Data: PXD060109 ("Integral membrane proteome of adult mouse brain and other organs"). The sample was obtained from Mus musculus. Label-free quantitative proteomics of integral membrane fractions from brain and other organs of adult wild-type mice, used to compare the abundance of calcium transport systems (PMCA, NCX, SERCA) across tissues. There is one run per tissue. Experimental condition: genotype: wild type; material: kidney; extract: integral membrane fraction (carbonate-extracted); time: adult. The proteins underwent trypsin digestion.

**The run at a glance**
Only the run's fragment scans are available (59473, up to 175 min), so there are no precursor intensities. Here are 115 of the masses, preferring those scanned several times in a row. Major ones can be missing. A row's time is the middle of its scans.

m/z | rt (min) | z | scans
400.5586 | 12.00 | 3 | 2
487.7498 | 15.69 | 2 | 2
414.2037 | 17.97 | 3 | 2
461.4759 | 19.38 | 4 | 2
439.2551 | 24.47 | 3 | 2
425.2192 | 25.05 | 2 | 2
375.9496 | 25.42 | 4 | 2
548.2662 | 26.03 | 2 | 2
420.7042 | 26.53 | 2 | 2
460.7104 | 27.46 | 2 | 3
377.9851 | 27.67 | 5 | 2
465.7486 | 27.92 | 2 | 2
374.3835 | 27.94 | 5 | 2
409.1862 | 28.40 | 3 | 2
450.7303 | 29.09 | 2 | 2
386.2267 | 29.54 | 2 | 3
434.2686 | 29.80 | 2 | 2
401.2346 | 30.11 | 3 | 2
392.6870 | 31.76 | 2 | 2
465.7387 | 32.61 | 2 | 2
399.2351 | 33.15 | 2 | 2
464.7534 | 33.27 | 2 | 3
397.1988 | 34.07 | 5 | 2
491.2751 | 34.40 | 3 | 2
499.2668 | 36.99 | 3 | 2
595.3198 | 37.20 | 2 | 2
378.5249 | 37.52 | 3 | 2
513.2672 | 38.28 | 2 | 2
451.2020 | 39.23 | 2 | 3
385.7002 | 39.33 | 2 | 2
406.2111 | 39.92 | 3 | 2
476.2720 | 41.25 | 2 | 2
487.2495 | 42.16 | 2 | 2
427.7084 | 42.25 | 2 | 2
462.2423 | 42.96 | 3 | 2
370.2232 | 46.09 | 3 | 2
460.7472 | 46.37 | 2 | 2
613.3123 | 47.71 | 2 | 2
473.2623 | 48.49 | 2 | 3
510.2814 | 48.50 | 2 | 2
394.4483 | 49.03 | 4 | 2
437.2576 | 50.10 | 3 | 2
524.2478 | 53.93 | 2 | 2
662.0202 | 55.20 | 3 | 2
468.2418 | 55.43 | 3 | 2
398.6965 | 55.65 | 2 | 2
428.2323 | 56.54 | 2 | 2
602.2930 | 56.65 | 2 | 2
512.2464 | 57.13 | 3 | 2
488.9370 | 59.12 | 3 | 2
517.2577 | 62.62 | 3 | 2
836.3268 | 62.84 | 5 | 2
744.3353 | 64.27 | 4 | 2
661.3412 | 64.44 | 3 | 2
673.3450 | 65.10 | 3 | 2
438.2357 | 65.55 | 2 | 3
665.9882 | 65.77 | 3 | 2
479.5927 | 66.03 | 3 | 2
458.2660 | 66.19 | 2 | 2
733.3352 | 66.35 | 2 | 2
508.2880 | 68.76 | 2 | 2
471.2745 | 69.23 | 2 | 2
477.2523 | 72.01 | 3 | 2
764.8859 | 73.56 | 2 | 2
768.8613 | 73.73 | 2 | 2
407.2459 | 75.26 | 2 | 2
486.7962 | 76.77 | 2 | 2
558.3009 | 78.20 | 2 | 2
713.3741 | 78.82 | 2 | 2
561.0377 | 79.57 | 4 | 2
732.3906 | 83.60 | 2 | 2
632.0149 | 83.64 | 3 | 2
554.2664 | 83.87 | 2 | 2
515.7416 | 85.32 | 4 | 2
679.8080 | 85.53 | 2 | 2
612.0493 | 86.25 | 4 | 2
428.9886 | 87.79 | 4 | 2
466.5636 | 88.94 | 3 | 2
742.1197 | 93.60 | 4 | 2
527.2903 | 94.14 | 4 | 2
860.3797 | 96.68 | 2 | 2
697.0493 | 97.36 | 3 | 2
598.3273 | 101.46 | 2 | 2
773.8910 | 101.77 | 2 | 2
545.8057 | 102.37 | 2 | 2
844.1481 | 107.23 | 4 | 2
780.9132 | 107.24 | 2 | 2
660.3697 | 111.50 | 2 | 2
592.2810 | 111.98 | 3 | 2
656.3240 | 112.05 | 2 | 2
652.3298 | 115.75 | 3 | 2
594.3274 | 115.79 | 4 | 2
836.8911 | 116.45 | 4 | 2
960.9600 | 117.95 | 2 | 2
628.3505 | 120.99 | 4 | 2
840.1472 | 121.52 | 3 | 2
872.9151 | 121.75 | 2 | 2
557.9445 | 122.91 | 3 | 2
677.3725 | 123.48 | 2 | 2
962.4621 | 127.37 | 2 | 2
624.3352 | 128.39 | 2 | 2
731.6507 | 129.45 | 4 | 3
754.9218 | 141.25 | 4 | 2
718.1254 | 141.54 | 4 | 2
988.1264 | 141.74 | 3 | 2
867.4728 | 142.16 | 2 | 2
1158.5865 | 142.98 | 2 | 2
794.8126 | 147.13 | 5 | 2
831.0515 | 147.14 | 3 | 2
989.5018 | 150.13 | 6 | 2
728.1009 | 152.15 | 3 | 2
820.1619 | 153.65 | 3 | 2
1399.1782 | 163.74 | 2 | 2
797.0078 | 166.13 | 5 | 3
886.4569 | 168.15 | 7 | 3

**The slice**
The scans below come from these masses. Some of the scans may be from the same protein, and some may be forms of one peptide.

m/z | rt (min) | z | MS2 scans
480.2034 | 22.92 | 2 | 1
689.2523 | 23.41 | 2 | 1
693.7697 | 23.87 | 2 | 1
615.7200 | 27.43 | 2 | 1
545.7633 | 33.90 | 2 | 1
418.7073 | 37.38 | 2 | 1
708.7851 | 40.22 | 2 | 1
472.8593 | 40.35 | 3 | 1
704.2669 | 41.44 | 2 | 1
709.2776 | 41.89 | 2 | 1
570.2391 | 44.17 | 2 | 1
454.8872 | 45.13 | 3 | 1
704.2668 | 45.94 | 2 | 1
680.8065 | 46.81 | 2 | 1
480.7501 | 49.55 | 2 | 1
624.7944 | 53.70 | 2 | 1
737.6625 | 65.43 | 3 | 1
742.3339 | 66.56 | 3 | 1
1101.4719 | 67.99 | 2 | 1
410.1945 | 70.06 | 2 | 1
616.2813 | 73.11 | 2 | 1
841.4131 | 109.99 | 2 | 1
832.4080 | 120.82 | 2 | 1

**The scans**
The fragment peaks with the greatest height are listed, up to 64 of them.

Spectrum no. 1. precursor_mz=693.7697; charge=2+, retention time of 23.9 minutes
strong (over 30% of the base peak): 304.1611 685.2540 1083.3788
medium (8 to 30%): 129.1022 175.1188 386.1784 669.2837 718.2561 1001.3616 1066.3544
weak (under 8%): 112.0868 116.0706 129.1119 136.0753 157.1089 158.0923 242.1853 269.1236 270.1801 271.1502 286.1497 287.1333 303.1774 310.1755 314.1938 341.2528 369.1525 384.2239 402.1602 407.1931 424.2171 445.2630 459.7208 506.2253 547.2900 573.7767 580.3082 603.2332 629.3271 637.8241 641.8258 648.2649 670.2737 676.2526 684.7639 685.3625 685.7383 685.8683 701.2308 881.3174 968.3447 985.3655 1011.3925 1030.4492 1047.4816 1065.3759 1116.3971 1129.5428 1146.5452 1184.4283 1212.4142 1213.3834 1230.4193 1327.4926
Peak annotations: 175.1188 is y_1 | 304.1611 is y_2 | 506.2253 is y_4 | 669.2837 is y_5 | 1001.3616 is y_8 | 1116.3971 is y_9 | 1230.4193 is y_10 | 271.1502 is b_2 | 386.1784 is b_3 | 603.2332 is b_5 | 718.2561 is b_6 | 881.3174 is b_7 | 968.3447 is b_8 | 1083.3788 is b_9 | 1212.4142 is b_10 | 157.1089 is y_1-H2O | 158.0923 is y_1-NH3 | 286.1497 is y_2-H2O | 287.1333 is y_2-NH3 | 402.1602 is y_3-NH3 | 369.1525 is b_3-NH3 | 701.2308 is b_6-NH3 | 1065.3759 is b_9-H2O | 1066.3544 is b_9-NH3 | 129.1119 is a_1 | 1184.4283 is a_10 | 684.7639 is precursor-H2O^2 | 685.2540 is precursor-NH3^2 | 112.0868 is immonium R-NH3 | 136.0753 is immonium Y
Candidates:
  RNDC[+57.0215]GDYSDER (confidence 0.99)
Protein: Low-density lipoprotein receptor-related protein 2 (Lrp2, A2ARV4)
Likely interfering peptide: IKVENTEENRR [z=2] - 242.1853 is b_2 | 341.2528 is b_3 | 445.2630 is y_3 | 1047.4816 is y_8 | 1146.5452 is y_9

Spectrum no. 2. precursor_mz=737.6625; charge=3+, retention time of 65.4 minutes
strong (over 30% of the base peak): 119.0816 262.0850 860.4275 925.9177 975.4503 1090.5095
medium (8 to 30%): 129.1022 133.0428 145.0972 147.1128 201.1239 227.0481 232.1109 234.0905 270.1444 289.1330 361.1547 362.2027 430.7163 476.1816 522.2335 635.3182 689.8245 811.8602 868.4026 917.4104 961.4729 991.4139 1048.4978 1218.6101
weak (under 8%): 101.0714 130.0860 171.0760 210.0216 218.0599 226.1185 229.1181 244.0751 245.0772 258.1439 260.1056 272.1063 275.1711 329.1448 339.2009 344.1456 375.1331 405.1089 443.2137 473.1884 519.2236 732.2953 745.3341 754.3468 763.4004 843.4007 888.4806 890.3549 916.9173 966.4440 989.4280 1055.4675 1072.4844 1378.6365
Peak annotations: 147.1128 is y_1 | 275.1711 is y_2 | 362.2027 is y_3 | 522.2335 is y_4 | 635.3182 is y_5 | 860.4275 is y_7 | 430.7163 is y_7^2 | 961.4729 is y_8 | 1090.5095 is y_9 | 1218.6101 is y_10 | 1378.6365 is y_11 | 689.8245 is y_11^2 | 754.3468 is y_12^2 | 811.8602 is y_13^2 | 868.4026 is y_14^2 | 925.9177 is y_15^2 | 975.4503 is y_16^2 | 1055.4675 is y_17^2 | 262.0850 is b_2 | 361.1547 is b_3 | 476.1816 is b_4 | 129.1022 is y_1-H2O | 130.0860 is y_1-NH3 | 258.1439 is y_2-NH3 | 843.4007 is y_7-NH3 | 745.3341 is y_12-H2O^2 | 916.9173 is y_15-H2O^2 | 917.4104 is y_15-NH3^2 | 966.4440 is y_16-H2O^2 | 244.0751 is b_2-H2O | 234.0905 is a_2 | 201.1239 is DI-CO internal | 226.1185 is PQ internal | 229.1181 is DI internal | 232.1109 is C[+57.0215]V-CO internal | 245.0772 is DE internal | 260.1056 is C[+57.0215]V internal | 289.1330 is C[+57.0215]K internal | 339.2009 is PQL internal | 344.1456 is DID internal | 375.1331 is C[+57.0215]VD internal | 405.1089 is DEC[+57.0215] internal | 443.2137 is VDID internal | 473.1884 is DIDE internal | 519.2236 is C[+57.0215]KET internal | 101.0714 is immonium Q | 133.0428 is immonium C(cam)
Candidates:
  TC[+57.0215]VDIDEC[+57.0215]KETPQLC[+57.0215]SQK (confidence 0.99)
Protein: Low-density lipoprotein receptor-related protein 2 (Lrp2, A2ARV4)

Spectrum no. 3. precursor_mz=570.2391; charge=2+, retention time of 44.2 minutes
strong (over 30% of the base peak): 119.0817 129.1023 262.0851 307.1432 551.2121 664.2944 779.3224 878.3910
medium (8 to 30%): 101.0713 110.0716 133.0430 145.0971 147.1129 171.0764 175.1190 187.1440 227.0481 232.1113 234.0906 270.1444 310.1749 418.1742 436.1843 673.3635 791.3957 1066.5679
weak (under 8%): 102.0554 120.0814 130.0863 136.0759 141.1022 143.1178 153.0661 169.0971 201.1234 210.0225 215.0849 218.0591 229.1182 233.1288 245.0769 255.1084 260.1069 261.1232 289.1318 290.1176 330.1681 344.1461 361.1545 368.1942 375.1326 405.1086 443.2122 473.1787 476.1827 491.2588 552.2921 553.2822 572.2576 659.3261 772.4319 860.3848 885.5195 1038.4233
Compared with scan 2, this peptide measures about 1071.50 Da lighter. The peaks in common include scan 2's b_2, b_3, b_4 and y_1. Moved by the same mass: that scan's y_11 to 307.1432 (y_2 here).
Peak annotations: 147.1129 is y_1 | 307.1432 is y_2 | 436.1843 is y_3 | 551.2121 is y_4 | 664.2944 is y_5 | 779.3224 is y_6 | 878.3910 is y_7 | 1038.4233 is y_8 | 262.0851 is b_2 | 361.1545 is b_3 | 476.1827 is b_4 | 129.1023 is y_1-H2O | 130.0863 is y_1-NH3 | 289.1318 is y_2-H2O | 290.1176 is y_2-NH3 | 418.1742 is y_3-H2O | 860.3848 is y_7-H2O | 234.0906 is a_2 | 201.1234 is DI-CO internal | 229.1182 is DI internal | 232.1113 is C[+57.0215]V-CO internal | 245.0769 is DE internal | 260.1069 is C[+57.0215]V internal | 344.1461 is DID internal | 375.1326 is C[+57.0215]VD internal | 405.1086 is DEC[+57.0215] internal | 443.2122 is VDID internal | 102.0554 is immonium E | 133.0430 is immonium C(cam)
Candidates:
  TC[+57.0215]VDIDEC[+57.0215]K (confidence 0.99)
Protein: Low-density lipoprotein receptor-related protein 2 (Lrp2, A2ARV4)

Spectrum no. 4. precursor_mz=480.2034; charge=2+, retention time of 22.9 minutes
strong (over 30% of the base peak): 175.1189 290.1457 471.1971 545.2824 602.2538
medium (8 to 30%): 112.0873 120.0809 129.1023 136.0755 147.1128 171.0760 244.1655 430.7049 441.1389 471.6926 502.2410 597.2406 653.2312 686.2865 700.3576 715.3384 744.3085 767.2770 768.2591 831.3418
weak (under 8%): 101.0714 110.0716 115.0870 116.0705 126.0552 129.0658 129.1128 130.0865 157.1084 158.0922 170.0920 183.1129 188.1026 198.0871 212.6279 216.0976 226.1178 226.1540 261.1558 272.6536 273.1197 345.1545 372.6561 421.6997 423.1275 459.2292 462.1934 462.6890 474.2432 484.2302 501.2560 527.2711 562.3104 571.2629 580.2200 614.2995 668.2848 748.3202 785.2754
Peak annotations: 175.1189 is y_1 | 290.1457 is y_2 | 441.1389 is y_3 | 597.2406 is y_4 | 744.3085 is y_5 | 372.6561 is y_5^2 | 831.3418 is y_6 | 216.0976 is b_2 | 157.1084 is y_1-H2O | 158.0922 is y_1-NH3 | 273.1197 is y_2-NH3 | 423.1275 is y_3-H2O | 198.0871 is b_2-H2O | 345.1545 is b_3-H2O | 501.2560 is b_4-H2O | 502.2410 is b_4-NH3 | 653.2312 is b_5-NH3 | 767.2770 is b_6-H2O | 768.2591 is b_6-NH3 | 101.0714 is a_1 | 188.1026 is a_2 | 471.1971 is precursor-H2O^2 | 471.6926 is precursor-NH3^2 | 112.0873 is immonium R-NH3 | 120.0809 is immonium F | 129.1128 is immonium R
Candidates:
  QSFRC[+47.9847]DR (confidence 0.90)
Protein: Low-density lipoprotein receptor-related protein 2 (Lrp2, A2ARV4)

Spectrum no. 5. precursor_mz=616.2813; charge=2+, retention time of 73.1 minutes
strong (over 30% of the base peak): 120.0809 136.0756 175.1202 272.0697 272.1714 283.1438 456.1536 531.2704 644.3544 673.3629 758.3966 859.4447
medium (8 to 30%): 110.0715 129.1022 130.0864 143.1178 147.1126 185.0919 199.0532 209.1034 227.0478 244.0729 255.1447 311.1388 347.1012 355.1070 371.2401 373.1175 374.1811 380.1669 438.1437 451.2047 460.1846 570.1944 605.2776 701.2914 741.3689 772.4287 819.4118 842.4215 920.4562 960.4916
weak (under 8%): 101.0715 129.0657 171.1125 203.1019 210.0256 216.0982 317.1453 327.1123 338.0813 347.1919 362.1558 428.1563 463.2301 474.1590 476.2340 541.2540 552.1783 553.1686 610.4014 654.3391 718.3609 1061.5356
Peak annotations: 175.1202 is y_1 | 272.1714 is y_2 | 371.2401 is y_3 | 531.2704 is y_4 | 644.3544 is y_5 | 758.3966 is y_6 | 859.4447 is y_7 | 960.4916 is y_8 | 272.0697 is b_2 | 373.1175 is b_3 | 701.2914 is b_6 | 255.1447 is y_2-NH3 | 741.3689 is y_6-NH3 | 842.4215 is y_7-NH3 | 355.1070 is b_3-H2O | 456.1536 is b_4-H2O | 570.1944 is b_5-H2O | 244.0729 is a_2 | 185.0919 is TT-H2O internal | 203.1019 is TT internal | 216.0982 is TN internal | 317.1453 is TTN internal
Candidates:
  C[+57.0215]Q[-17.0265]TTNIC[+57.0215]VPR (confidence 0.90)
Protein: Low-density lipoprotein receptor-related protein 2 (Lrp2, A2ARV4)

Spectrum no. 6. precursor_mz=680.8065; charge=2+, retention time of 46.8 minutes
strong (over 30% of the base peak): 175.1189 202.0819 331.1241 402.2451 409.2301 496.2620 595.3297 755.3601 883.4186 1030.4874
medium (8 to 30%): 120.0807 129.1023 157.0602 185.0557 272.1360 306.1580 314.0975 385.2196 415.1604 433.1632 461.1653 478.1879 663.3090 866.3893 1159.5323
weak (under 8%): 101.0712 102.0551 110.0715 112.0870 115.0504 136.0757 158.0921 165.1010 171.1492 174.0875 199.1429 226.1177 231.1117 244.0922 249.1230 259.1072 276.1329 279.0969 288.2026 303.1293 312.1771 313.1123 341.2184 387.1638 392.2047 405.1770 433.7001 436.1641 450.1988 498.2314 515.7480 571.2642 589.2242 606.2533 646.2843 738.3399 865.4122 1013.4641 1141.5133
Peak annotations: 175.1189 is y_1 | 312.1771 is y_2 | 409.2301 is y_3 | 496.2620 is y_4 | 595.3297 is y_5 | 755.3601 is y_6 | 883.4186 is y_7 | 1030.4874 is y_8 | 515.7480 is y_8^2 | 1159.5323 is y_9 | 202.0819 is b_2 | 331.1241 is b_3 | 478.1879 is b_4 | 606.2533 is b_5 | 158.0921 is y_1-NH3 | 392.2047 is y_3-NH3 | 738.3399 is y_6-NH3 | 865.4122 is y_7-H2O | 866.3893 is y_7-NH3 | 433.7001 is y_7-NH3^2 | 1013.4641 is y_8-NH3 | 1141.5133 is y_9-H2O | 571.2642 is y_9-H2O^2 | 185.0557 is b_2-NH3 | 313.1123 is b_3-H2O | 314.0975 is b_3-NH3 | 461.1653 is b_4-NH3 | 589.2242 is b_5-NH3 | 174.0875 is a_2 | 303.1293 is a_3 | 450.1988 is a_4 | 244.0922 is NE internal | 276.1329 is FQ internal | 387.1638 is EFQ-H2O internal | 405.1770 is EFQ internal | 436.1641 is FQC[+57.0215] internal | 101.0712 is immonium Q | 102.0551 is immonium E | 110.0715 is immonium H | 112.0870 is immonium R-NH3 | 120.0807 is immonium F
Candidates:
  SNEFQC[+57.0215]VSPHR (confidence 0.99)
Protein: Low-density lipoprotein receptor-related protein 2 (Lrp2, A2ARV4)

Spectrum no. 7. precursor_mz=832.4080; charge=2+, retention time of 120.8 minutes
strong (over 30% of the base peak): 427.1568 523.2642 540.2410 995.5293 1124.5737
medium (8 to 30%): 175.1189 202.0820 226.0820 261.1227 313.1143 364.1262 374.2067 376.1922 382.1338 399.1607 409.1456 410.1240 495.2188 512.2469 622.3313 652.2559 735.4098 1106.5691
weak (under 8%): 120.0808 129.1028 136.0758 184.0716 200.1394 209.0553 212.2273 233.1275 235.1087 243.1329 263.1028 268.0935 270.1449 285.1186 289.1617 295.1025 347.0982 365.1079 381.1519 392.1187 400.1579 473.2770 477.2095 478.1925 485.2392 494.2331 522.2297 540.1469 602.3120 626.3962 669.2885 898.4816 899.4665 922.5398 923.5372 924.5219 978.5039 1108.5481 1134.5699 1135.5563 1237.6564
Peak annotations: 175.1189 is y_1 | 289.1617 is y_2 | 376.1922 is y_3 | 523.2642 is y_4 | 622.3313 is y_5 | 735.4098 is y_6 | 898.4816 is y_7 | 995.5293 is y_8 | 1124.5737 is y_9 | 1237.6564 is y_10 | 226.0820 is b_2 | 313.1143 is b_3 | 427.1568 is b_4 | 540.2410 is b_5 | 669.2885 is b_6 | 978.5039 is y_8-NH3 | 1106.5691 is y_9-H2O | 209.0553 is b_2-NH3 | 295.1025 is b_3-H2O | 409.1456 is b_4-H2O | 522.2297 is b_5-H2O | 652.2559 is b_6-NH3 | 285.1186 is a_3 | 399.1607 is a_4 | 512.2469 is a_5 | 184.0716 is NS-H2O internal | 202.0820 is NS internal | 233.1275 is PY-CO internal | 235.1087 is FS internal | 243.1329 is IE internal | 261.1227 is PY internal | 374.2067 is PYL internal | 473.2770 is PYLV internal | 120.0808 is immonium F | 136.0758 is immonium Y
Candidates:
  [-17.0265]-QNSNIEPYLVFSNR (confidence 0.99)
Protein: Low-density lipoprotein receptor-related protein 2 (Lrp2, A2ARV4)

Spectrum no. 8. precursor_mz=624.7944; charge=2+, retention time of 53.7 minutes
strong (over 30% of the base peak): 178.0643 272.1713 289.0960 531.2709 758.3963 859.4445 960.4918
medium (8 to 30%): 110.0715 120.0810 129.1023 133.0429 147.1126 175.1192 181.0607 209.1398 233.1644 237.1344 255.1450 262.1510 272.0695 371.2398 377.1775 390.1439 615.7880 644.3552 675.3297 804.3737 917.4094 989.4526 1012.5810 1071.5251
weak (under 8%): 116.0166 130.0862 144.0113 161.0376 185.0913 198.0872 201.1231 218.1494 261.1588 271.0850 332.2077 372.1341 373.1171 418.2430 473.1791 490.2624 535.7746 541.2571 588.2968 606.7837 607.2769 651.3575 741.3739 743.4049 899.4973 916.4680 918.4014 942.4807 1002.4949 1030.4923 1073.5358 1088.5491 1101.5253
Compared with scan 5, this peptide measures about 17.03 Da heavier. Recurring here: that scan's y_1, y_2, y_3, y_4, y_5, y_6, y_7 and y_8. Shifted by that mass: that scan's b_2 to 289.0960, b_3 to 390.1439.
Peak annotations: 175.1192 is y_1 | 272.1713 is y_2 | 371.2398 is y_3 | 531.2709 is y_4 | 644.3552 is y_5 | 758.3963 is y_6 | 859.4445 is y_7 | 960.4918 is y_8 | 1088.5491 is y_9 | 289.0960 is b_2 | 390.1439 is b_3 | 255.1450 is y_2-NH3 | 741.3739 is y_6-NH3 | 942.4807 is y_8-H2O | 1071.5251 is y_9-NH3 | 535.7746 is y_9-H2O^2 | 271.0850 is b_2-H2O | 272.0695 is b_2-NH3 | 372.1341 is b_3-H2O | 373.1171 is b_3-NH3 | 473.1791 is b_4-H2O | 133.0429 is a_1 | 615.7880 is precursor-H2O^2
Candidates:
  C[+57.0215]QTTNIC[+57.0215]VPR (confidence 0.99)
Protein: Low-density lipoprotein receptor-related protein 2 (Lrp2, A2ARV4)
Likely interfering peptide: HVLGVPLDDRK [z=2] - 147.1126 is y_1 | 237.1344 is b_2 | 418.2430 is y_3 | 743.4049 is y_6 | 899.4973 is y_8 | 1012.5810 is y_9

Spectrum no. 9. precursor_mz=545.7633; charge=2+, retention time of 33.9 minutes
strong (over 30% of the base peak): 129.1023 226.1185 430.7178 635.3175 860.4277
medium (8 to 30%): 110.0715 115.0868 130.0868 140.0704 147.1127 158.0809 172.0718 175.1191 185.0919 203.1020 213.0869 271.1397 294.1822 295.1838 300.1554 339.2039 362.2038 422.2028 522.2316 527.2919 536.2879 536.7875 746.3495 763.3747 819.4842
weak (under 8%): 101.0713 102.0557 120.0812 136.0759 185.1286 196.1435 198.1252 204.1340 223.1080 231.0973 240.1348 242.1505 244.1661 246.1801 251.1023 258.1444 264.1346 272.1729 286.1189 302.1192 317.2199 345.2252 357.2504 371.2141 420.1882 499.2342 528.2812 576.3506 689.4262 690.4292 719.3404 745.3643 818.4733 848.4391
Against scan 2, the neutral mass is about 1120.45 Da lighter. Shared peaks include that scan's y_1, y_3, y_4, y_5, y_7 and y_7^2.
Peak annotations: 147.1127 is y_1 | 362.2038 is y_3 | 522.2316 is y_4 | 635.3175 is y_5 | 763.3747 is y_6 | 860.4277 is y_7 | 430.7178 is y_7^2 | 231.0973 is b_2 | 129.1023 is y_1-H2O | 130.0868 is y_1-NH3 | 258.1444 is y_2-NH3 | 745.3643 is y_6-H2O | 746.3495 is y_6-NH3 | 422.2028 is y_7-NH3^2 | 213.0869 is b_2-H2O | 102.0557 is a_1 | 203.1020 is a_2 | 300.1554 is a_3 | 198.1252 is PQ-CO internal | 226.1185 is PQ internal | 242.1505 is QL internal | 339.2039 is PQL internal | 499.2342 is PQLC[+57.0215] internal | 101.0713 is immonium Q
Candidates:
  ETPQLC[+57.0215]SQK (confidence 0.99)
Protein: Low-density lipoprotein receptor-related protein 2 (Lrp2, A2ARV4)

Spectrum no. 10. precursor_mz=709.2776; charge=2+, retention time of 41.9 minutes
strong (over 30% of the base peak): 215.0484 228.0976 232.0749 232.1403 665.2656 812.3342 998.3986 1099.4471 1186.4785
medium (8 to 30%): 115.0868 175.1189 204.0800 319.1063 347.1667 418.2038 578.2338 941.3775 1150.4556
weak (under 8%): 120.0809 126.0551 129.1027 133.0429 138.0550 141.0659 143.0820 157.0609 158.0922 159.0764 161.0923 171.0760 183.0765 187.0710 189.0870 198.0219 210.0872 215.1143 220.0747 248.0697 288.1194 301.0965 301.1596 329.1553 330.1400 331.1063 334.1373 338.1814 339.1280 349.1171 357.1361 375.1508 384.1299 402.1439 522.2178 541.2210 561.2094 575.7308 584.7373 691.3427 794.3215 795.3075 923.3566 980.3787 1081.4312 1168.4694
Peak annotations: 175.1189 is y_1 | 232.1403 is y_2 | 347.1667 is y_3 | 418.2038 is y_4 | 578.2338 is y_5 | 665.2656 is y_6 | 812.3342 is y_7 | 941.3775 is y_8 | 998.3986 is y_9 | 1099.4471 is y_10 | 1186.4785 is y_11 | 232.0749 is b_2 | 319.1063 is b_3 | 158.0922 is y_1-NH3 | 215.1143 is y_2-NH3 | 329.1553 is y_3-H2O | 330.1400 is y_3-NH3 | 561.2094 is y_5-NH3 | 794.3215 is y_7-H2O | 795.3075 is y_7-NH3 | 1081.4312 is y_10-H2O | 541.2210 is y_10-H2O^2 | 1168.4694 is y_11-H2O | 584.7373 is y_11-H2O^2 | 301.0965 is b_3-H2O | 402.1439 is b_4-H2O | 204.0800 is a_2 | 141.0659 is TG-H2O internal | 159.0764 is TG internal | 161.0923 is ST-CO internal | 171.0760 is ST-H2O internal | 187.0710 is GE internal | 189.0870 is ST internal | 220.0747 is C[+57.0215]S-CO internal | 248.0697 is C[+57.0215]S internal | 288.1194 is TGE internal | 331.1063 is C[+57.0215]ST-H2O internal | 334.1373 is GEF internal | 349.1171 is C[+57.0215]ST internal | 375.1508 is STGE internal | 120.0809 is immonium F | 133.0429 is immonium C(cam)
Candidates:
  AC[+57.0215]STGEFSC[+57.0215]AN[+0.9840]GR (confidence 0.99)
Protein: Low-density lipoprotein receptor-related protein 2 (Lrp2, A2ARV4)

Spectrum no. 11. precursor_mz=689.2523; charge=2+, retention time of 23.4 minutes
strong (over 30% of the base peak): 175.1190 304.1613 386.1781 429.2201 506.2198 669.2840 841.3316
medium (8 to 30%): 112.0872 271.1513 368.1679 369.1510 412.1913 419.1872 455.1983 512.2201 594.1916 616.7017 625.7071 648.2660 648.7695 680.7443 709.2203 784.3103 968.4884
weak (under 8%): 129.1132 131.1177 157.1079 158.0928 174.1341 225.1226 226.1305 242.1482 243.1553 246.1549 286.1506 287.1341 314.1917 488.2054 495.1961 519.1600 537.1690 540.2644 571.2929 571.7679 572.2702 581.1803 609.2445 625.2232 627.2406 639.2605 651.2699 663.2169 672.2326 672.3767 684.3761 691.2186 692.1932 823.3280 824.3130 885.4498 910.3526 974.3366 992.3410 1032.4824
Compared with scan 1, the neutral mass is about 9.03 Da lighter. The peaks in common include scan 1's b_2, b_3, y_1, y_2, y_4 and y_5. Shifted by that mass: scan 1's b_5 to 594.1916, b_6 to 709.2203.
Peak annotations: 175.1190 is y_1 | 304.1613 is y_2 | 419.1872 is y_3 | 506.2198 is y_4 | 669.2840 is y_5 | 784.3103 is y_6 | 841.3316 is y_7 | 271.1513 is b_2 | 386.1781 is b_3 | 537.1690 is b_4 | 594.1916 is b_5 | 709.2203 is b_6 | 157.1079 is y_1-H2O | 158.0928 is y_1-NH3 | 286.1506 is y_2-H2O | 287.1341 is y_2-NH3 | 488.2054 is y_4-H2O | 651.2699 is y_5-H2O | 823.3280 is y_7-H2O | 824.3130 is y_7-NH3 | 368.1679 is b_3-H2O | 369.1510 is b_3-NH3 | 519.1600 is b_4-H2O | 692.1932 is b_6-NH3 | 129.1132 is a_1 | 243.1553 is a_2 | 680.7443 is precursor-NH3^2 | 112.0872 is immonium R-NH3
Candidates:
  RNDC[+47.9847]GDYSDER (confidence 0.90)
Protein: Low-density lipoprotein receptor-related protein 2 (Lrp2, A2ARV4)

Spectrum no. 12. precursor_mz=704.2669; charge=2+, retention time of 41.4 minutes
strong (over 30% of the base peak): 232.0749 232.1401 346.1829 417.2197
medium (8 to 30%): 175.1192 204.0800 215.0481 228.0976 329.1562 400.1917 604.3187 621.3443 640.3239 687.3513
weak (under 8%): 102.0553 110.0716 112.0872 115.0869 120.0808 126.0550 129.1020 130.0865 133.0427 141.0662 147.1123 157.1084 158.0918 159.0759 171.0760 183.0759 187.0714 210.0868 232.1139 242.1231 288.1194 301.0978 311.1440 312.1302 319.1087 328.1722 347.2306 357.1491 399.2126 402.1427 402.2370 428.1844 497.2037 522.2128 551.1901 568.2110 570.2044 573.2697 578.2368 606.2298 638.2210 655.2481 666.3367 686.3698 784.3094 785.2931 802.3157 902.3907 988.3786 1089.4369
Compared with scan 10, the neutral mass is about 10.02 Da lighter. Shared peaks include scan 10's b_2, b_3, y_1 and y_2. Moved by the same mass: that scan's y_5 to 568.2110, y_6 to 655.2481, y_7 to 802.3157, y_9 to 988.3786, y_10 to 1089.4369.
Peak annotations: 175.1192 is y_1 | 232.1401 is y_2 | 346.1829 is y_3 | 417.2197 is y_4 | 568.2110 is y_5 | 655.2481 is y_6 | 802.3157 is y_7 | 988.3786 is y_9 | 1089.4369 is y_10 | 232.0749 is b_2 | 319.1087 is b_3 | 157.1084 is y_1-H2O | 158.0918 is y_1-NH3 | 328.1722 is y_3-H2O | 329.1562 is y_3-NH3 | 399.2126 is y_4-H2O | 400.1917 is y_4-NH3 | 551.1901 is y_5-NH3 | 638.2210 is y_6-NH3 | 784.3094 is y_7-H2O | 785.2931 is y_7-NH3 | 301.0978 is b_3-H2O | 402.1427 is b_4-H2O | 204.0800 is a_2 | 141.0662 is TG-H2O internal | 159.0759 is TG internal | 187.0714 is GE internal | 288.1194 is TGE internal | 102.0553 is immonium E | 112.0872 is immonium R-NH3 | 120.0808 is immonium F | 133.0427 is immonium C(cam)
Candidates:
  AC[+57.0215]STGEFSC[+47.9847]ANGR (confidence 0.90)
Protein: Low-density lipoprotein receptor-related protein 2 (Lrp2, A2ARV4)

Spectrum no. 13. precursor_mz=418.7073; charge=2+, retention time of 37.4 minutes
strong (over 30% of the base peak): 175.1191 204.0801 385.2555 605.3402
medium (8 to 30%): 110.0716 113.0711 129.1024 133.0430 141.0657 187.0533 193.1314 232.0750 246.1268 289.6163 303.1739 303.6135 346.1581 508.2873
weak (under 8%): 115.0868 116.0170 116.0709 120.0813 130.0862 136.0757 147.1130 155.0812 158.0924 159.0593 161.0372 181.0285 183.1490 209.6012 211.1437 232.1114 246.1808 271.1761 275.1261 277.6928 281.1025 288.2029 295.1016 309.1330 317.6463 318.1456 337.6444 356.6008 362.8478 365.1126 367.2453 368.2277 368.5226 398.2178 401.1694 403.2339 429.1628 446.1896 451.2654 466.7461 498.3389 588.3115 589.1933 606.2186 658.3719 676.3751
Peak annotations: 175.1191 is y_1 | 288.2029 is y_2 | 451.2654 is y_3 | 508.2873 is y_4 | 605.3402 is y_5 | 303.1739 is y_5^2 | 676.3751 is y_6 | 232.0750 is b_2 | 158.0924 is y_1-NH3 | 271.1761 is y_2-NH3 | 588.3115 is y_5-NH3 | 133.0430 is a_1 | 204.0801 is a_2 | 155.0812 is PG internal | 318.1456 is PGY internal | 136.0757 is immonium Y
Candidates:
  C[+57.0215]APGYIR (confidence 0.99)
Protein: Low-density lipoprotein receptor-related protein 2 (Lrp2, A2ARV4)

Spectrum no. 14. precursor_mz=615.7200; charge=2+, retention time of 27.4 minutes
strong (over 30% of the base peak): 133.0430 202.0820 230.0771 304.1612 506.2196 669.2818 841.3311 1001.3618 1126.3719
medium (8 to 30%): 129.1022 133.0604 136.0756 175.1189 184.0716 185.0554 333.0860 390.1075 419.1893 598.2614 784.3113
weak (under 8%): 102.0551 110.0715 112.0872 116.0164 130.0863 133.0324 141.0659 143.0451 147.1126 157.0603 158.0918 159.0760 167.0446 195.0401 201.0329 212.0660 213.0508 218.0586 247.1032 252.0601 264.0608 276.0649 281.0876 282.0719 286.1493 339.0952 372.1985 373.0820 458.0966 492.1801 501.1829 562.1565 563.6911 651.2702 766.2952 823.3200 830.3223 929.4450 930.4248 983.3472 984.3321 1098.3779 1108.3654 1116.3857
Compared with scan 1, the neutral mass is about 156.10 Da lighter. Shared peaks include that scan's y_1, y_2, y_4, y_5, y_8 and y_9. Moved by the same mass: that scan's b_3 to 230.0771 (b_2 here), b_6 to 562.1565 (b_5 here).
Peak annotations: 175.1189 is y_1 | 304.1612 is y_2 | 419.1893 is y_3 | 506.2196 is y_4 | 669.2818 is y_5 | 784.3113 is y_6 | 841.3311 is y_7 | 1001.3618 is y_8 | 501.1829 is y_8^2 | 1116.3857 is y_9 | 230.0771 is b_2 | 390.1075 is b_3 | 562.1565 is b_5 | 158.0918 is y_1-NH3 | 286.1493 is y_2-H2O | 651.2702 is y_5-H2O | 766.2952 is y_6-H2O | 823.3200 is y_7-H2O | 983.3472 is y_8-H2O | 984.3321 is y_8-NH3 | 492.1801 is y_8-H2O^2 | 1098.3779 is y_9-H2O | 212.0660 is b_2-H2O | 213.0508 is b_2-NH3 | 373.0820 is b_3-NH3 | 202.0820 is a_2 | 218.0586 is C[+57.0215]G internal | 276.0649 is DC[+57.0215] internal | 333.0860 is DC[+57.0215]G internal | 102.0551 is immonium E | 112.0872 is immonium R-NH3 | 133.0430 is immonium C(cam) | 136.0756 is immonium Y
Candidates:
  NDC[+57.0215]GDYSDER (confidence 0.99)
Protein: Low-density lipoprotein receptor-related protein 2 (Lrp2, A2ARV4) (or a close relative)

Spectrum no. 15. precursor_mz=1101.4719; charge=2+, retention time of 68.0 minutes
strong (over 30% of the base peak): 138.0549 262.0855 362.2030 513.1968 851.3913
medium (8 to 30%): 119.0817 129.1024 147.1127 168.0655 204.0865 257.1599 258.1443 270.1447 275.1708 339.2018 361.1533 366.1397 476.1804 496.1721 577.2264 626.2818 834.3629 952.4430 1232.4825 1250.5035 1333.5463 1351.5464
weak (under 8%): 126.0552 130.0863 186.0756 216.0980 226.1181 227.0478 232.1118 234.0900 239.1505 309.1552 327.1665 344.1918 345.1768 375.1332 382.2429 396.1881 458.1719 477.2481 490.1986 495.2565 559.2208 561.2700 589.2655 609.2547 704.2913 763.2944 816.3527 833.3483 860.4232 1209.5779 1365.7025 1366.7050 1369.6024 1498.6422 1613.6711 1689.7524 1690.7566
Compared with scan 2, the neutral mass is about 9.04 Da lighter. The peaks in common include that scan's b_2, b_3, b_4, y_1, y_2 and y_3. Shifted by that mass: scan 2's y_4 to 513.1968, y_5 to 626.2818, y_7 to 851.3913, y_8 to 952.4430, y_10 to 1209.5779.
Peak annotations: 147.1127 is y_1 | 275.1708 is y_2 | 362.2030 is y_3 | 513.1968 is y_4 | 626.2818 is y_5 | 851.3913 is y_7 | 952.4430 is y_8 | 1209.5779 is y_10 | 1369.6024 is y_11 | 1498.6422 is y_12 | 1613.6711 is y_13 | 262.0855 is b_2 | 361.1533 is b_3 | 476.1804 is b_4 | 589.2655 is b_5 | 704.2913 is b_6 | 1250.5035 is b_10 | 1351.5464 is b_11 | 1689.7524 is b_14 | 129.1024 is y_1-H2O | 130.0863 is y_1-NH3 | 257.1599 is y_2-H2O | 258.1443 is y_2-NH3 | 344.1918 is y_3-H2O | 345.1768 is y_3-NH3 | 496.1721 is y_4-NH3 | 609.2547 is y_5-NH3 | 834.3629 is y_7-NH3 | 458.1719 is b_4-H2O | 1232.4825 is b_10-H2O | 1333.5463 is b_11-H2O | 234.0900 is a_2 | 561.2700 is a_5 | 216.0980 is SQ internal | 226.1181 is PQ internal | 309.1552 is TPQ-H2O internal | 327.1665 is TPQ internal | 339.2018 is PQL internal | 375.1332 is C[+57.0215]VD internal | 490.1986 is PQLC[+47.9847] internal | 577.2264 is PQLC[+47.9847]S internal | 1690.7566 is b_14+i
Candidates:
  TC[+57.0215]VDIDEC[+57.0215]KETPQLC[+47.9847]SQK (confidence 0.90)
Protein: Low-density lipoprotein receptor-related protein 2 (Lrp2, A2ARV4)

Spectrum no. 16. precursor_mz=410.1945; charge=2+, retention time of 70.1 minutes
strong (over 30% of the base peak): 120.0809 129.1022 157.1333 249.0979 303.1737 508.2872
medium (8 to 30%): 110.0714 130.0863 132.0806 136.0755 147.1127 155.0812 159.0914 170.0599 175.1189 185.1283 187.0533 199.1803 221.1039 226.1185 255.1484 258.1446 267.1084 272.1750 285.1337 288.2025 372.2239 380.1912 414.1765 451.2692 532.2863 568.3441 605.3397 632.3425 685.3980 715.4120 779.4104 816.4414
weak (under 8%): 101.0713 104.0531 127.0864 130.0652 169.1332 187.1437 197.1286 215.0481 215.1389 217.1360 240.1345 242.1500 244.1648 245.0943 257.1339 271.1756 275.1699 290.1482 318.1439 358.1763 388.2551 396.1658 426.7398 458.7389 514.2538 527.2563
Compared with scan 13, the neutral mass is about 17.03 Da lighter. The peaks in common include that scan's y_1, y_2, y_3, y_4, y_5 and y_5^2. Moved by the same mass: scan 13's b_2 to 215.0481.
Peak annotations: 175.1189 is y_1 | 288.2025 is y_2 | 451.2692 is y_3 | 508.2872 is y_4 | 605.3397 is y_5 | 303.1737 is y_5^2 | 215.0481 is b_2 | 271.1756 is y_2-NH3 | 187.0533 is a_2 | 226.1185 is APG internal | 318.1439 is PGY internal | 136.0755 is immonium Y
Candidates:
  C[+39.9949]APGYIR (confidence 0.75)
Protein: Low-density lipoprotein receptor-related protein 2 (Lrp2, A2ARV4), if the peptide is right

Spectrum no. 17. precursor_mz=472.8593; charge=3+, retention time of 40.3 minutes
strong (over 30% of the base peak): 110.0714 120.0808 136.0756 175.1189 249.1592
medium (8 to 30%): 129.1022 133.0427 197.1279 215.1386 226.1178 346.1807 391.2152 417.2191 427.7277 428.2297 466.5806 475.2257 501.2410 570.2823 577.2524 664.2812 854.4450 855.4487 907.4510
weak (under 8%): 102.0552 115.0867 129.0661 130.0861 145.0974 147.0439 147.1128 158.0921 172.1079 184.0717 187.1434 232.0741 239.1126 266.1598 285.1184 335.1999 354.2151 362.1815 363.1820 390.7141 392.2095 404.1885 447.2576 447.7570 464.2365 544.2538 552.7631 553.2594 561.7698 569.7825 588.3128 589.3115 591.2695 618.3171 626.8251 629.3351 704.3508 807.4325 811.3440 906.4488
Relative to scan 10, the neutral mass is about 0.98 Da lighter. Shared peaks include scan 10's b_2 and y_1. Shifted by that mass: scan 10's y_3 to 346.1807, y_4 to 417.2191, y_5 to 577.2524, y_6 to 664.2812, y_7 to 811.3440.
Peak annotations: 175.1189 is y_1 | 346.1807 is y_3 | 417.2191 is y_4 | 577.2524 is y_5 | 664.2812 is y_6 | 811.3440 is y_7 | 232.0741 is b_2 | 158.0921 is y_1-NH3 | 102.0552 is immonium E | 120.0808 is immonium F | 133.0427 is immonium C(cam)
Candidates:
  AC[+57.0215]STGEFSC[+57.0215]ANGR (confidence 0.99)
Protein: Low-density lipoprotein receptor-related protein 2 (Lrp2, A2ARV4)

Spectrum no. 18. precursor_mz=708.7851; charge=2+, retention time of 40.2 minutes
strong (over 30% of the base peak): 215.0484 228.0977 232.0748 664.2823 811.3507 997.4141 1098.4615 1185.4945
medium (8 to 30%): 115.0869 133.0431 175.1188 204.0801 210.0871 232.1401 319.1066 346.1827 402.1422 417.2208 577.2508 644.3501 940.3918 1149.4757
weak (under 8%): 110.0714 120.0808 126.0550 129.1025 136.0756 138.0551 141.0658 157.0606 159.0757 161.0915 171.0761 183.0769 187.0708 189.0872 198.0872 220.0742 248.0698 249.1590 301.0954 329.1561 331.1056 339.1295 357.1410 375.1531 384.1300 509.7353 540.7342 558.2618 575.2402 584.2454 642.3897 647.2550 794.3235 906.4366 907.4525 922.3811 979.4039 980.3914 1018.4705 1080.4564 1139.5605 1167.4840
Same neutral mass as scan 17, at another charge and at about the same time. Shared peaks include that scan's b_2, y_1, y_3, y_4, y_5, y_6 and y_7.
Peak annotations: 175.1188 is y_1 | 232.1401 is y_2 | 346.1827 is y_3 | 417.2208 is y_4 | 577.2508 is y_5 | 664.2823 is y_6 | 811.3507 is y_7 | 940.3918 is y_8 | 997.4141 is y_9 | 1098.4615 is y_10 | 1185.4945 is y_11 | 232.0748 is b_2 | 319.1066 is b_3 | 329.1561 is y_3-NH3 | 647.2550 is y_6-NH3 | 794.3235 is y_7-NH3 | 922.3811 is y_8-H2O | 979.4039 is y_9-H2O | 980.3914 is y_9-NH3 | 1080.4564 is y_10-H2O | 540.7342 is y_10-H2O^2 | 1167.4840 is y_11-H2O | 584.2454 is y_11-H2O^2 | 301.0954 is b_3-H2O | 402.1422 is b_4-H2O | 204.0801 is a_2 | 141.0658 is TG-H2O internal | 159.0757 is TG internal | 161.0915 is ST-CO internal | 171.0761 is ST-H2O internal | 187.0708 is GE internal | 189.0872 is ST internal | 220.0742 is C[+57.0215]S-CO internal | 248.0698 is C[+57.0215]S internal | 375.1531 is STGE internal | 120.0808 is immonium F | 133.0431 is immonium C(cam)
Candidates:
  AC[+57.0215]STGEFSC[+57.0215]ANGR (confidence 0.99)
Protein: Low-density lipoprotein receptor-related protein 2 (Lrp2, A2ARV4)

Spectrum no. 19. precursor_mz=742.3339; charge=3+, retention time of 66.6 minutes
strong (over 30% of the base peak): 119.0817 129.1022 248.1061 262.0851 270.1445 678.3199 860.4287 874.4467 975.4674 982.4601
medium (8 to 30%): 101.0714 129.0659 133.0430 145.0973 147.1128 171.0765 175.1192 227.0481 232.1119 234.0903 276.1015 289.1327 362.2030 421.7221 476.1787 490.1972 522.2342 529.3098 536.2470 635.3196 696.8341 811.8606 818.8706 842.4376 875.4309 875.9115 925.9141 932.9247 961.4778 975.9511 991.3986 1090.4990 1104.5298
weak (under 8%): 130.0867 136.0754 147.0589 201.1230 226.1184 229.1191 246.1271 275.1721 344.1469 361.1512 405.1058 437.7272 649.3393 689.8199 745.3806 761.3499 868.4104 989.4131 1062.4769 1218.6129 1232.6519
Peak annotations: no ion series assigned
Candidates: unknown

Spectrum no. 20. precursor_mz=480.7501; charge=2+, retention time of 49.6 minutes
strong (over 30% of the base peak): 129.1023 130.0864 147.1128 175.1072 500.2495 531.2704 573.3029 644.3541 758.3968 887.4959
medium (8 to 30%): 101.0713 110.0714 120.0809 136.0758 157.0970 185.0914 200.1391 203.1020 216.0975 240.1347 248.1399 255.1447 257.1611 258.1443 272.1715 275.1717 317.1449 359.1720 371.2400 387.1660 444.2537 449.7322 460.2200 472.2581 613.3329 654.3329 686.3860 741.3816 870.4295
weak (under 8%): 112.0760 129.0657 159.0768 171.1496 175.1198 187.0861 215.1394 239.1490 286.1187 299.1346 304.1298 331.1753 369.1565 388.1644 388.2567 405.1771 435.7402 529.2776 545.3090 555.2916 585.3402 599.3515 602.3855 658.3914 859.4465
Relative to scan 8, the neutral mass is about 288.09 Da lighter. The peaks in common include that scan's y_1, y_2, y_3, y_4, y_5, y_6 and y_7.
Peak annotations: 175.1198 is y_1 | 272.1715 is y_2 | 371.2400 is y_3 | 531.2704 is y_4 | 644.3541 is y_5 | 758.3968 is y_6 | 859.4465 is y_7 | 203.1020 is b_2 | 317.1449 is b_3 | 255.1447 is y_2-NH3 | 185.0914 is b_2-H2O | 299.1346 is b_3-H2O | 175.1072 is a_2 | 388.1644 is NIC[+57.0215] internal
Candidates:
  TTNIC[+57.0215]VPR (confidence 0.99)
Protein: Low-density lipoprotein receptor-related protein 2 (Lrp2, A2ARV4)

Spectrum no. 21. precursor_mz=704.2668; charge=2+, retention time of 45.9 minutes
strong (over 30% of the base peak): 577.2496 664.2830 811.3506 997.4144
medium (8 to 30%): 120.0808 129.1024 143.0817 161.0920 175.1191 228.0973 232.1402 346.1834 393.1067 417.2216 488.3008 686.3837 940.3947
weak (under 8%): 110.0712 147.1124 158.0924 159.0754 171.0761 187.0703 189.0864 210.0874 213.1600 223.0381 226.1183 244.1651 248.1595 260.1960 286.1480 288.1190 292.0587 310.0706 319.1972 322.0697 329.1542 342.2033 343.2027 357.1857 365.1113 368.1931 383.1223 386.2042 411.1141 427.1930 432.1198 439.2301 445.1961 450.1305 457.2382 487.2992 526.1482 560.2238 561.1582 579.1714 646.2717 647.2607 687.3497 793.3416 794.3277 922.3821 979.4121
The same precursor as scan 12, but 4 min later. A modification may sit on another residue here, which would move the fragments between the two sites. Recurring here: that scan's y_1, y_2, y_3 and y_4.
Peak annotations: 175.1191 is y_1 | 232.1402 is y_2 | 346.1834 is y_3 | 417.2216 is y_4 | 577.2496 is y_5 | 664.2830 is y_6 | 811.3506 is y_7 | 940.3947 is y_8 | 997.4144 is y_9 | 223.0381 is b_2 | 310.0706 is b_3 | 411.1141 is b_4 | 158.0924 is y_1-NH3 | 329.1542 is y_3-NH3 | 560.2238 is y_5-NH3 | 646.2717 is y_6-H2O | 647.2607 is y_6-NH3 | 793.3416 is y_7-H2O | 794.3277 is y_7-NH3 | 922.3821 is y_8-H2O | 979.4121 is y_9-H2O | 292.0587 is b_3-H2O | 393.1067 is b_4-H2O | 450.1305 is b_5-H2O | 579.1714 is b_6-H2O | 383.1223 is a_4 | 159.0754 is TG internal | 161.0920 is ST-CO internal | 171.0761 is ST-H2O internal | 187.0703 is GE internal | 189.0864 is ST internal | 288.1190 is TGE internal | 120.0808 is immonium F
Candidates:
  AC[+47.9847]STGEFSC[+57.0215]ANGR (confidence 0.90)
Protein: Low-density lipoprotein receptor-related protein 2 (Lrp2, A2ARV4)

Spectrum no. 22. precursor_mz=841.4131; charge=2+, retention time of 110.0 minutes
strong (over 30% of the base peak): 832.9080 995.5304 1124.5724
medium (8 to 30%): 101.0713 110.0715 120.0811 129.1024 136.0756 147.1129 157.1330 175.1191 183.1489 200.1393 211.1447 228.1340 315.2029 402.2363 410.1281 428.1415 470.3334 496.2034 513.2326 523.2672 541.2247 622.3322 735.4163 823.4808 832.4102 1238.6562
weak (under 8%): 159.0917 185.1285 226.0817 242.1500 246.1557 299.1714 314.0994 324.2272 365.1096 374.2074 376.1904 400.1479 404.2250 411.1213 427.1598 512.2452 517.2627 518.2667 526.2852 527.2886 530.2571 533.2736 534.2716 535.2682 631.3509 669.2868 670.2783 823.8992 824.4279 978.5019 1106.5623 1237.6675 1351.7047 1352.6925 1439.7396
Compared with scan 7, the neutral mass is about 18.01 Da heavier. Shared peaks include that scan's y_1, y_3, y_4, y_5, y_6, y_8, y_9 and y_10.
Peak annotations: 175.1191 is y_1 | 376.1904 is y_3 | 523.2672 is y_4 | 622.3322 is y_5 | 735.4163 is y_6 | 995.5304 is y_8 | 1124.5724 is y_9 | 1237.6675 is y_10 | 1351.7047 is y_11 | 978.5019 is y_8-NH3 | 1106.5623 is y_9-H2O | 226.0817 is b_2-H2O | 314.0994 is b_3-NH3 | 427.1598 is b_4-H2O | 428.1415 is b_4-NH3 | 541.2247 is b_5-NH3 | 669.2868 is b_6-H2O | 670.2783 is b_6-NH3 | 101.0713 is a_1 | 832.4102 is precursor-H2O^2 | 832.9080 is precursor-NH3^2 | 200.1393 is NI-CO internal | 228.1340 is NI internal | 374.2074 is PYL internal | 120.0811 is immonium F | 136.0756 is immonium Y
Candidates:
  QN[+0.9840]SNIEPYLVFSNR (confidence 0.85)
  QNSN[+0.9840]IEPYLVFSNR (confidence 0.05)
Protein: Low-density lipoprotein receptor-related protein 2 (Lrp2, A2ARV4)

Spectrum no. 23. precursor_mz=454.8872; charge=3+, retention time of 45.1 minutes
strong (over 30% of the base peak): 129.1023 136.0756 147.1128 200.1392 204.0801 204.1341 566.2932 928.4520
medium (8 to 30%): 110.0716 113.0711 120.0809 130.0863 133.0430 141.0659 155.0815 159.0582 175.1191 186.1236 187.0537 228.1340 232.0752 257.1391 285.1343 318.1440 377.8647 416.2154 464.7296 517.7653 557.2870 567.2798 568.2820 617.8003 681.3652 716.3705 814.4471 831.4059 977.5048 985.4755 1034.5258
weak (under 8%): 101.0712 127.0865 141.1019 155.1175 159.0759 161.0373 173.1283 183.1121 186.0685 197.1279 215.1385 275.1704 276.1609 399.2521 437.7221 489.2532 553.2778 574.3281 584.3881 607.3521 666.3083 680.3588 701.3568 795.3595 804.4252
Against scan 13, the neutral mass is about 526.24 Da heavier. The peaks in common include scan 13's b_2. Moved by the same mass, divided by the ion's charge: that scan's y_1 to 701.3568 (y_6 here), y_2 to 814.4471 (y_7 here), y_3 to 977.5048 (y_8 here), y_4 to 1034.5258 (y_9 here), y_5^2 to 566.2932 (y_10^2 here).
Peak annotations: 147.1128 is y_1 | 204.1341 is y_2 | 416.2154 is y_4 | 701.3568 is y_6 | 814.4471 is y_7 | 977.5048 is y_8 | 489.2532 is y_8^2 | 1034.5258 is y_9 | 517.7653 is y_9^2 | 566.2932 is y_10^2 | 377.8647 is y_10^3 | 232.0752 is b_2 | 129.1023 is y_1-H2O | 130.0863 is y_1-NH3 | 186.1236 is y_2-H2O | 557.2870 is y_10-H2O^2 | 133.0430 is a_1 | 204.0801 is a_2 | 127.0865 is PG-CO internal | 155.0815 is PG internal | 318.1440 is PGY internal | 716.3705 is PGYIRE internal | 136.0756 is immonium Y
Candidates:
  C[+57.0215]APGYIREPDGK (confidence 0.99)
Protein: Low-density lipoprotein receptor-related protein 2 (Lrp2, A2ARV4)

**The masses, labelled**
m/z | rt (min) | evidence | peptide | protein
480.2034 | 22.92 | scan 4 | QSFRC[+47.9847]DR | Lrp2
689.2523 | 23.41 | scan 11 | RNDC[+47.9847]GDYSDER | Lrp2
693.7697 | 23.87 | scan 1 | RNDC[+57.0215]GDYSDER | Lrp2
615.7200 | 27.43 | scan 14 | NDC[+57.0215]GDYSDER | Lrp2 (or a close relative)
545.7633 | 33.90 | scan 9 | ETPQLC[+57.0215]SQK | Lrp2
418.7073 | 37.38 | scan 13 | C[+57.0215]APGYIR | Lrp2
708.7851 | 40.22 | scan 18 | AC[+57.0215]STGEFSC[+57.0215]ANGR | Lrp2
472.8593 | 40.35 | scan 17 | AC[+57.0215]STGEFSC[+57.0215]ANGR | Lrp2
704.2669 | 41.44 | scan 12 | AC[+57.0215]STGEFSC[+47.9847]ANGR | Lrp2
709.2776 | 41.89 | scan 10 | AC[+57.0215]STGEFSC[+57.0215]AN[+0.9840]GR | Lrp2
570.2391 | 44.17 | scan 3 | TC[+57.0215]VDIDEC[+57.0215]K | Lrp2
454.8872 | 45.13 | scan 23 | C[+57.0215]APGYIREPDGK | Lrp2
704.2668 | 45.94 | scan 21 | AC[+47.9847]STGEFSC[+57.0215]ANGR | Lrp2
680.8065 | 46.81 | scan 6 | SNEFQC[+57.0215]VSPHR | Lrp2
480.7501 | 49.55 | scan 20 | TTNIC[+57.0215]VPR | Lrp2
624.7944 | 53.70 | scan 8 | C[+57.0215]QTTNIC[+57.0215]VPR | Lrp2
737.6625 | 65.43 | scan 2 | TC[+57.0215]VDIDEC[+57.0215]KETPQLC[+57.0215]SQK | Lrp2
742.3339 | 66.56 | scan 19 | no label | -
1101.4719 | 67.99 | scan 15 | TC[+57.0215]VDIDEC[+57.0215]KETPQLC[+47.9847]SQK | Lrp2
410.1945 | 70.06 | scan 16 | C[+39.9949]APGYIR (uncertain) | Lrp2, if the peptide is right
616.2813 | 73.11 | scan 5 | C[+57.0215]Q[-17.0265]TTNIC[+57.0215]VPR | Lrp2
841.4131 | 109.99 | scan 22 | QN[+0.9840]SNIEPYLVFSNR (site uncertain) | Lrp2
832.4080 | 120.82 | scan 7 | [-17.0265]-QNSNIEPYLVFSNR | Lrp2

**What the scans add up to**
- Scans 1, 2, 3, 4, 5, 6, 7, 8, 9, 10, 11, 12, 13, 14, 15, 17, 18, 20, 21, 22 and 23: 13 peptides of Low-density lipoprotein receptor-related protein 2 (Lrp2, A2ARV4). These scans cover residues 2830-2839, 2867-2877, 2994-3006, 3010-3027, 3151-3168, 3180-3191 and 3195-3208 of its 4660 residues. 1 of the peptides could also come from a close relative. Scan 16 may belong here too.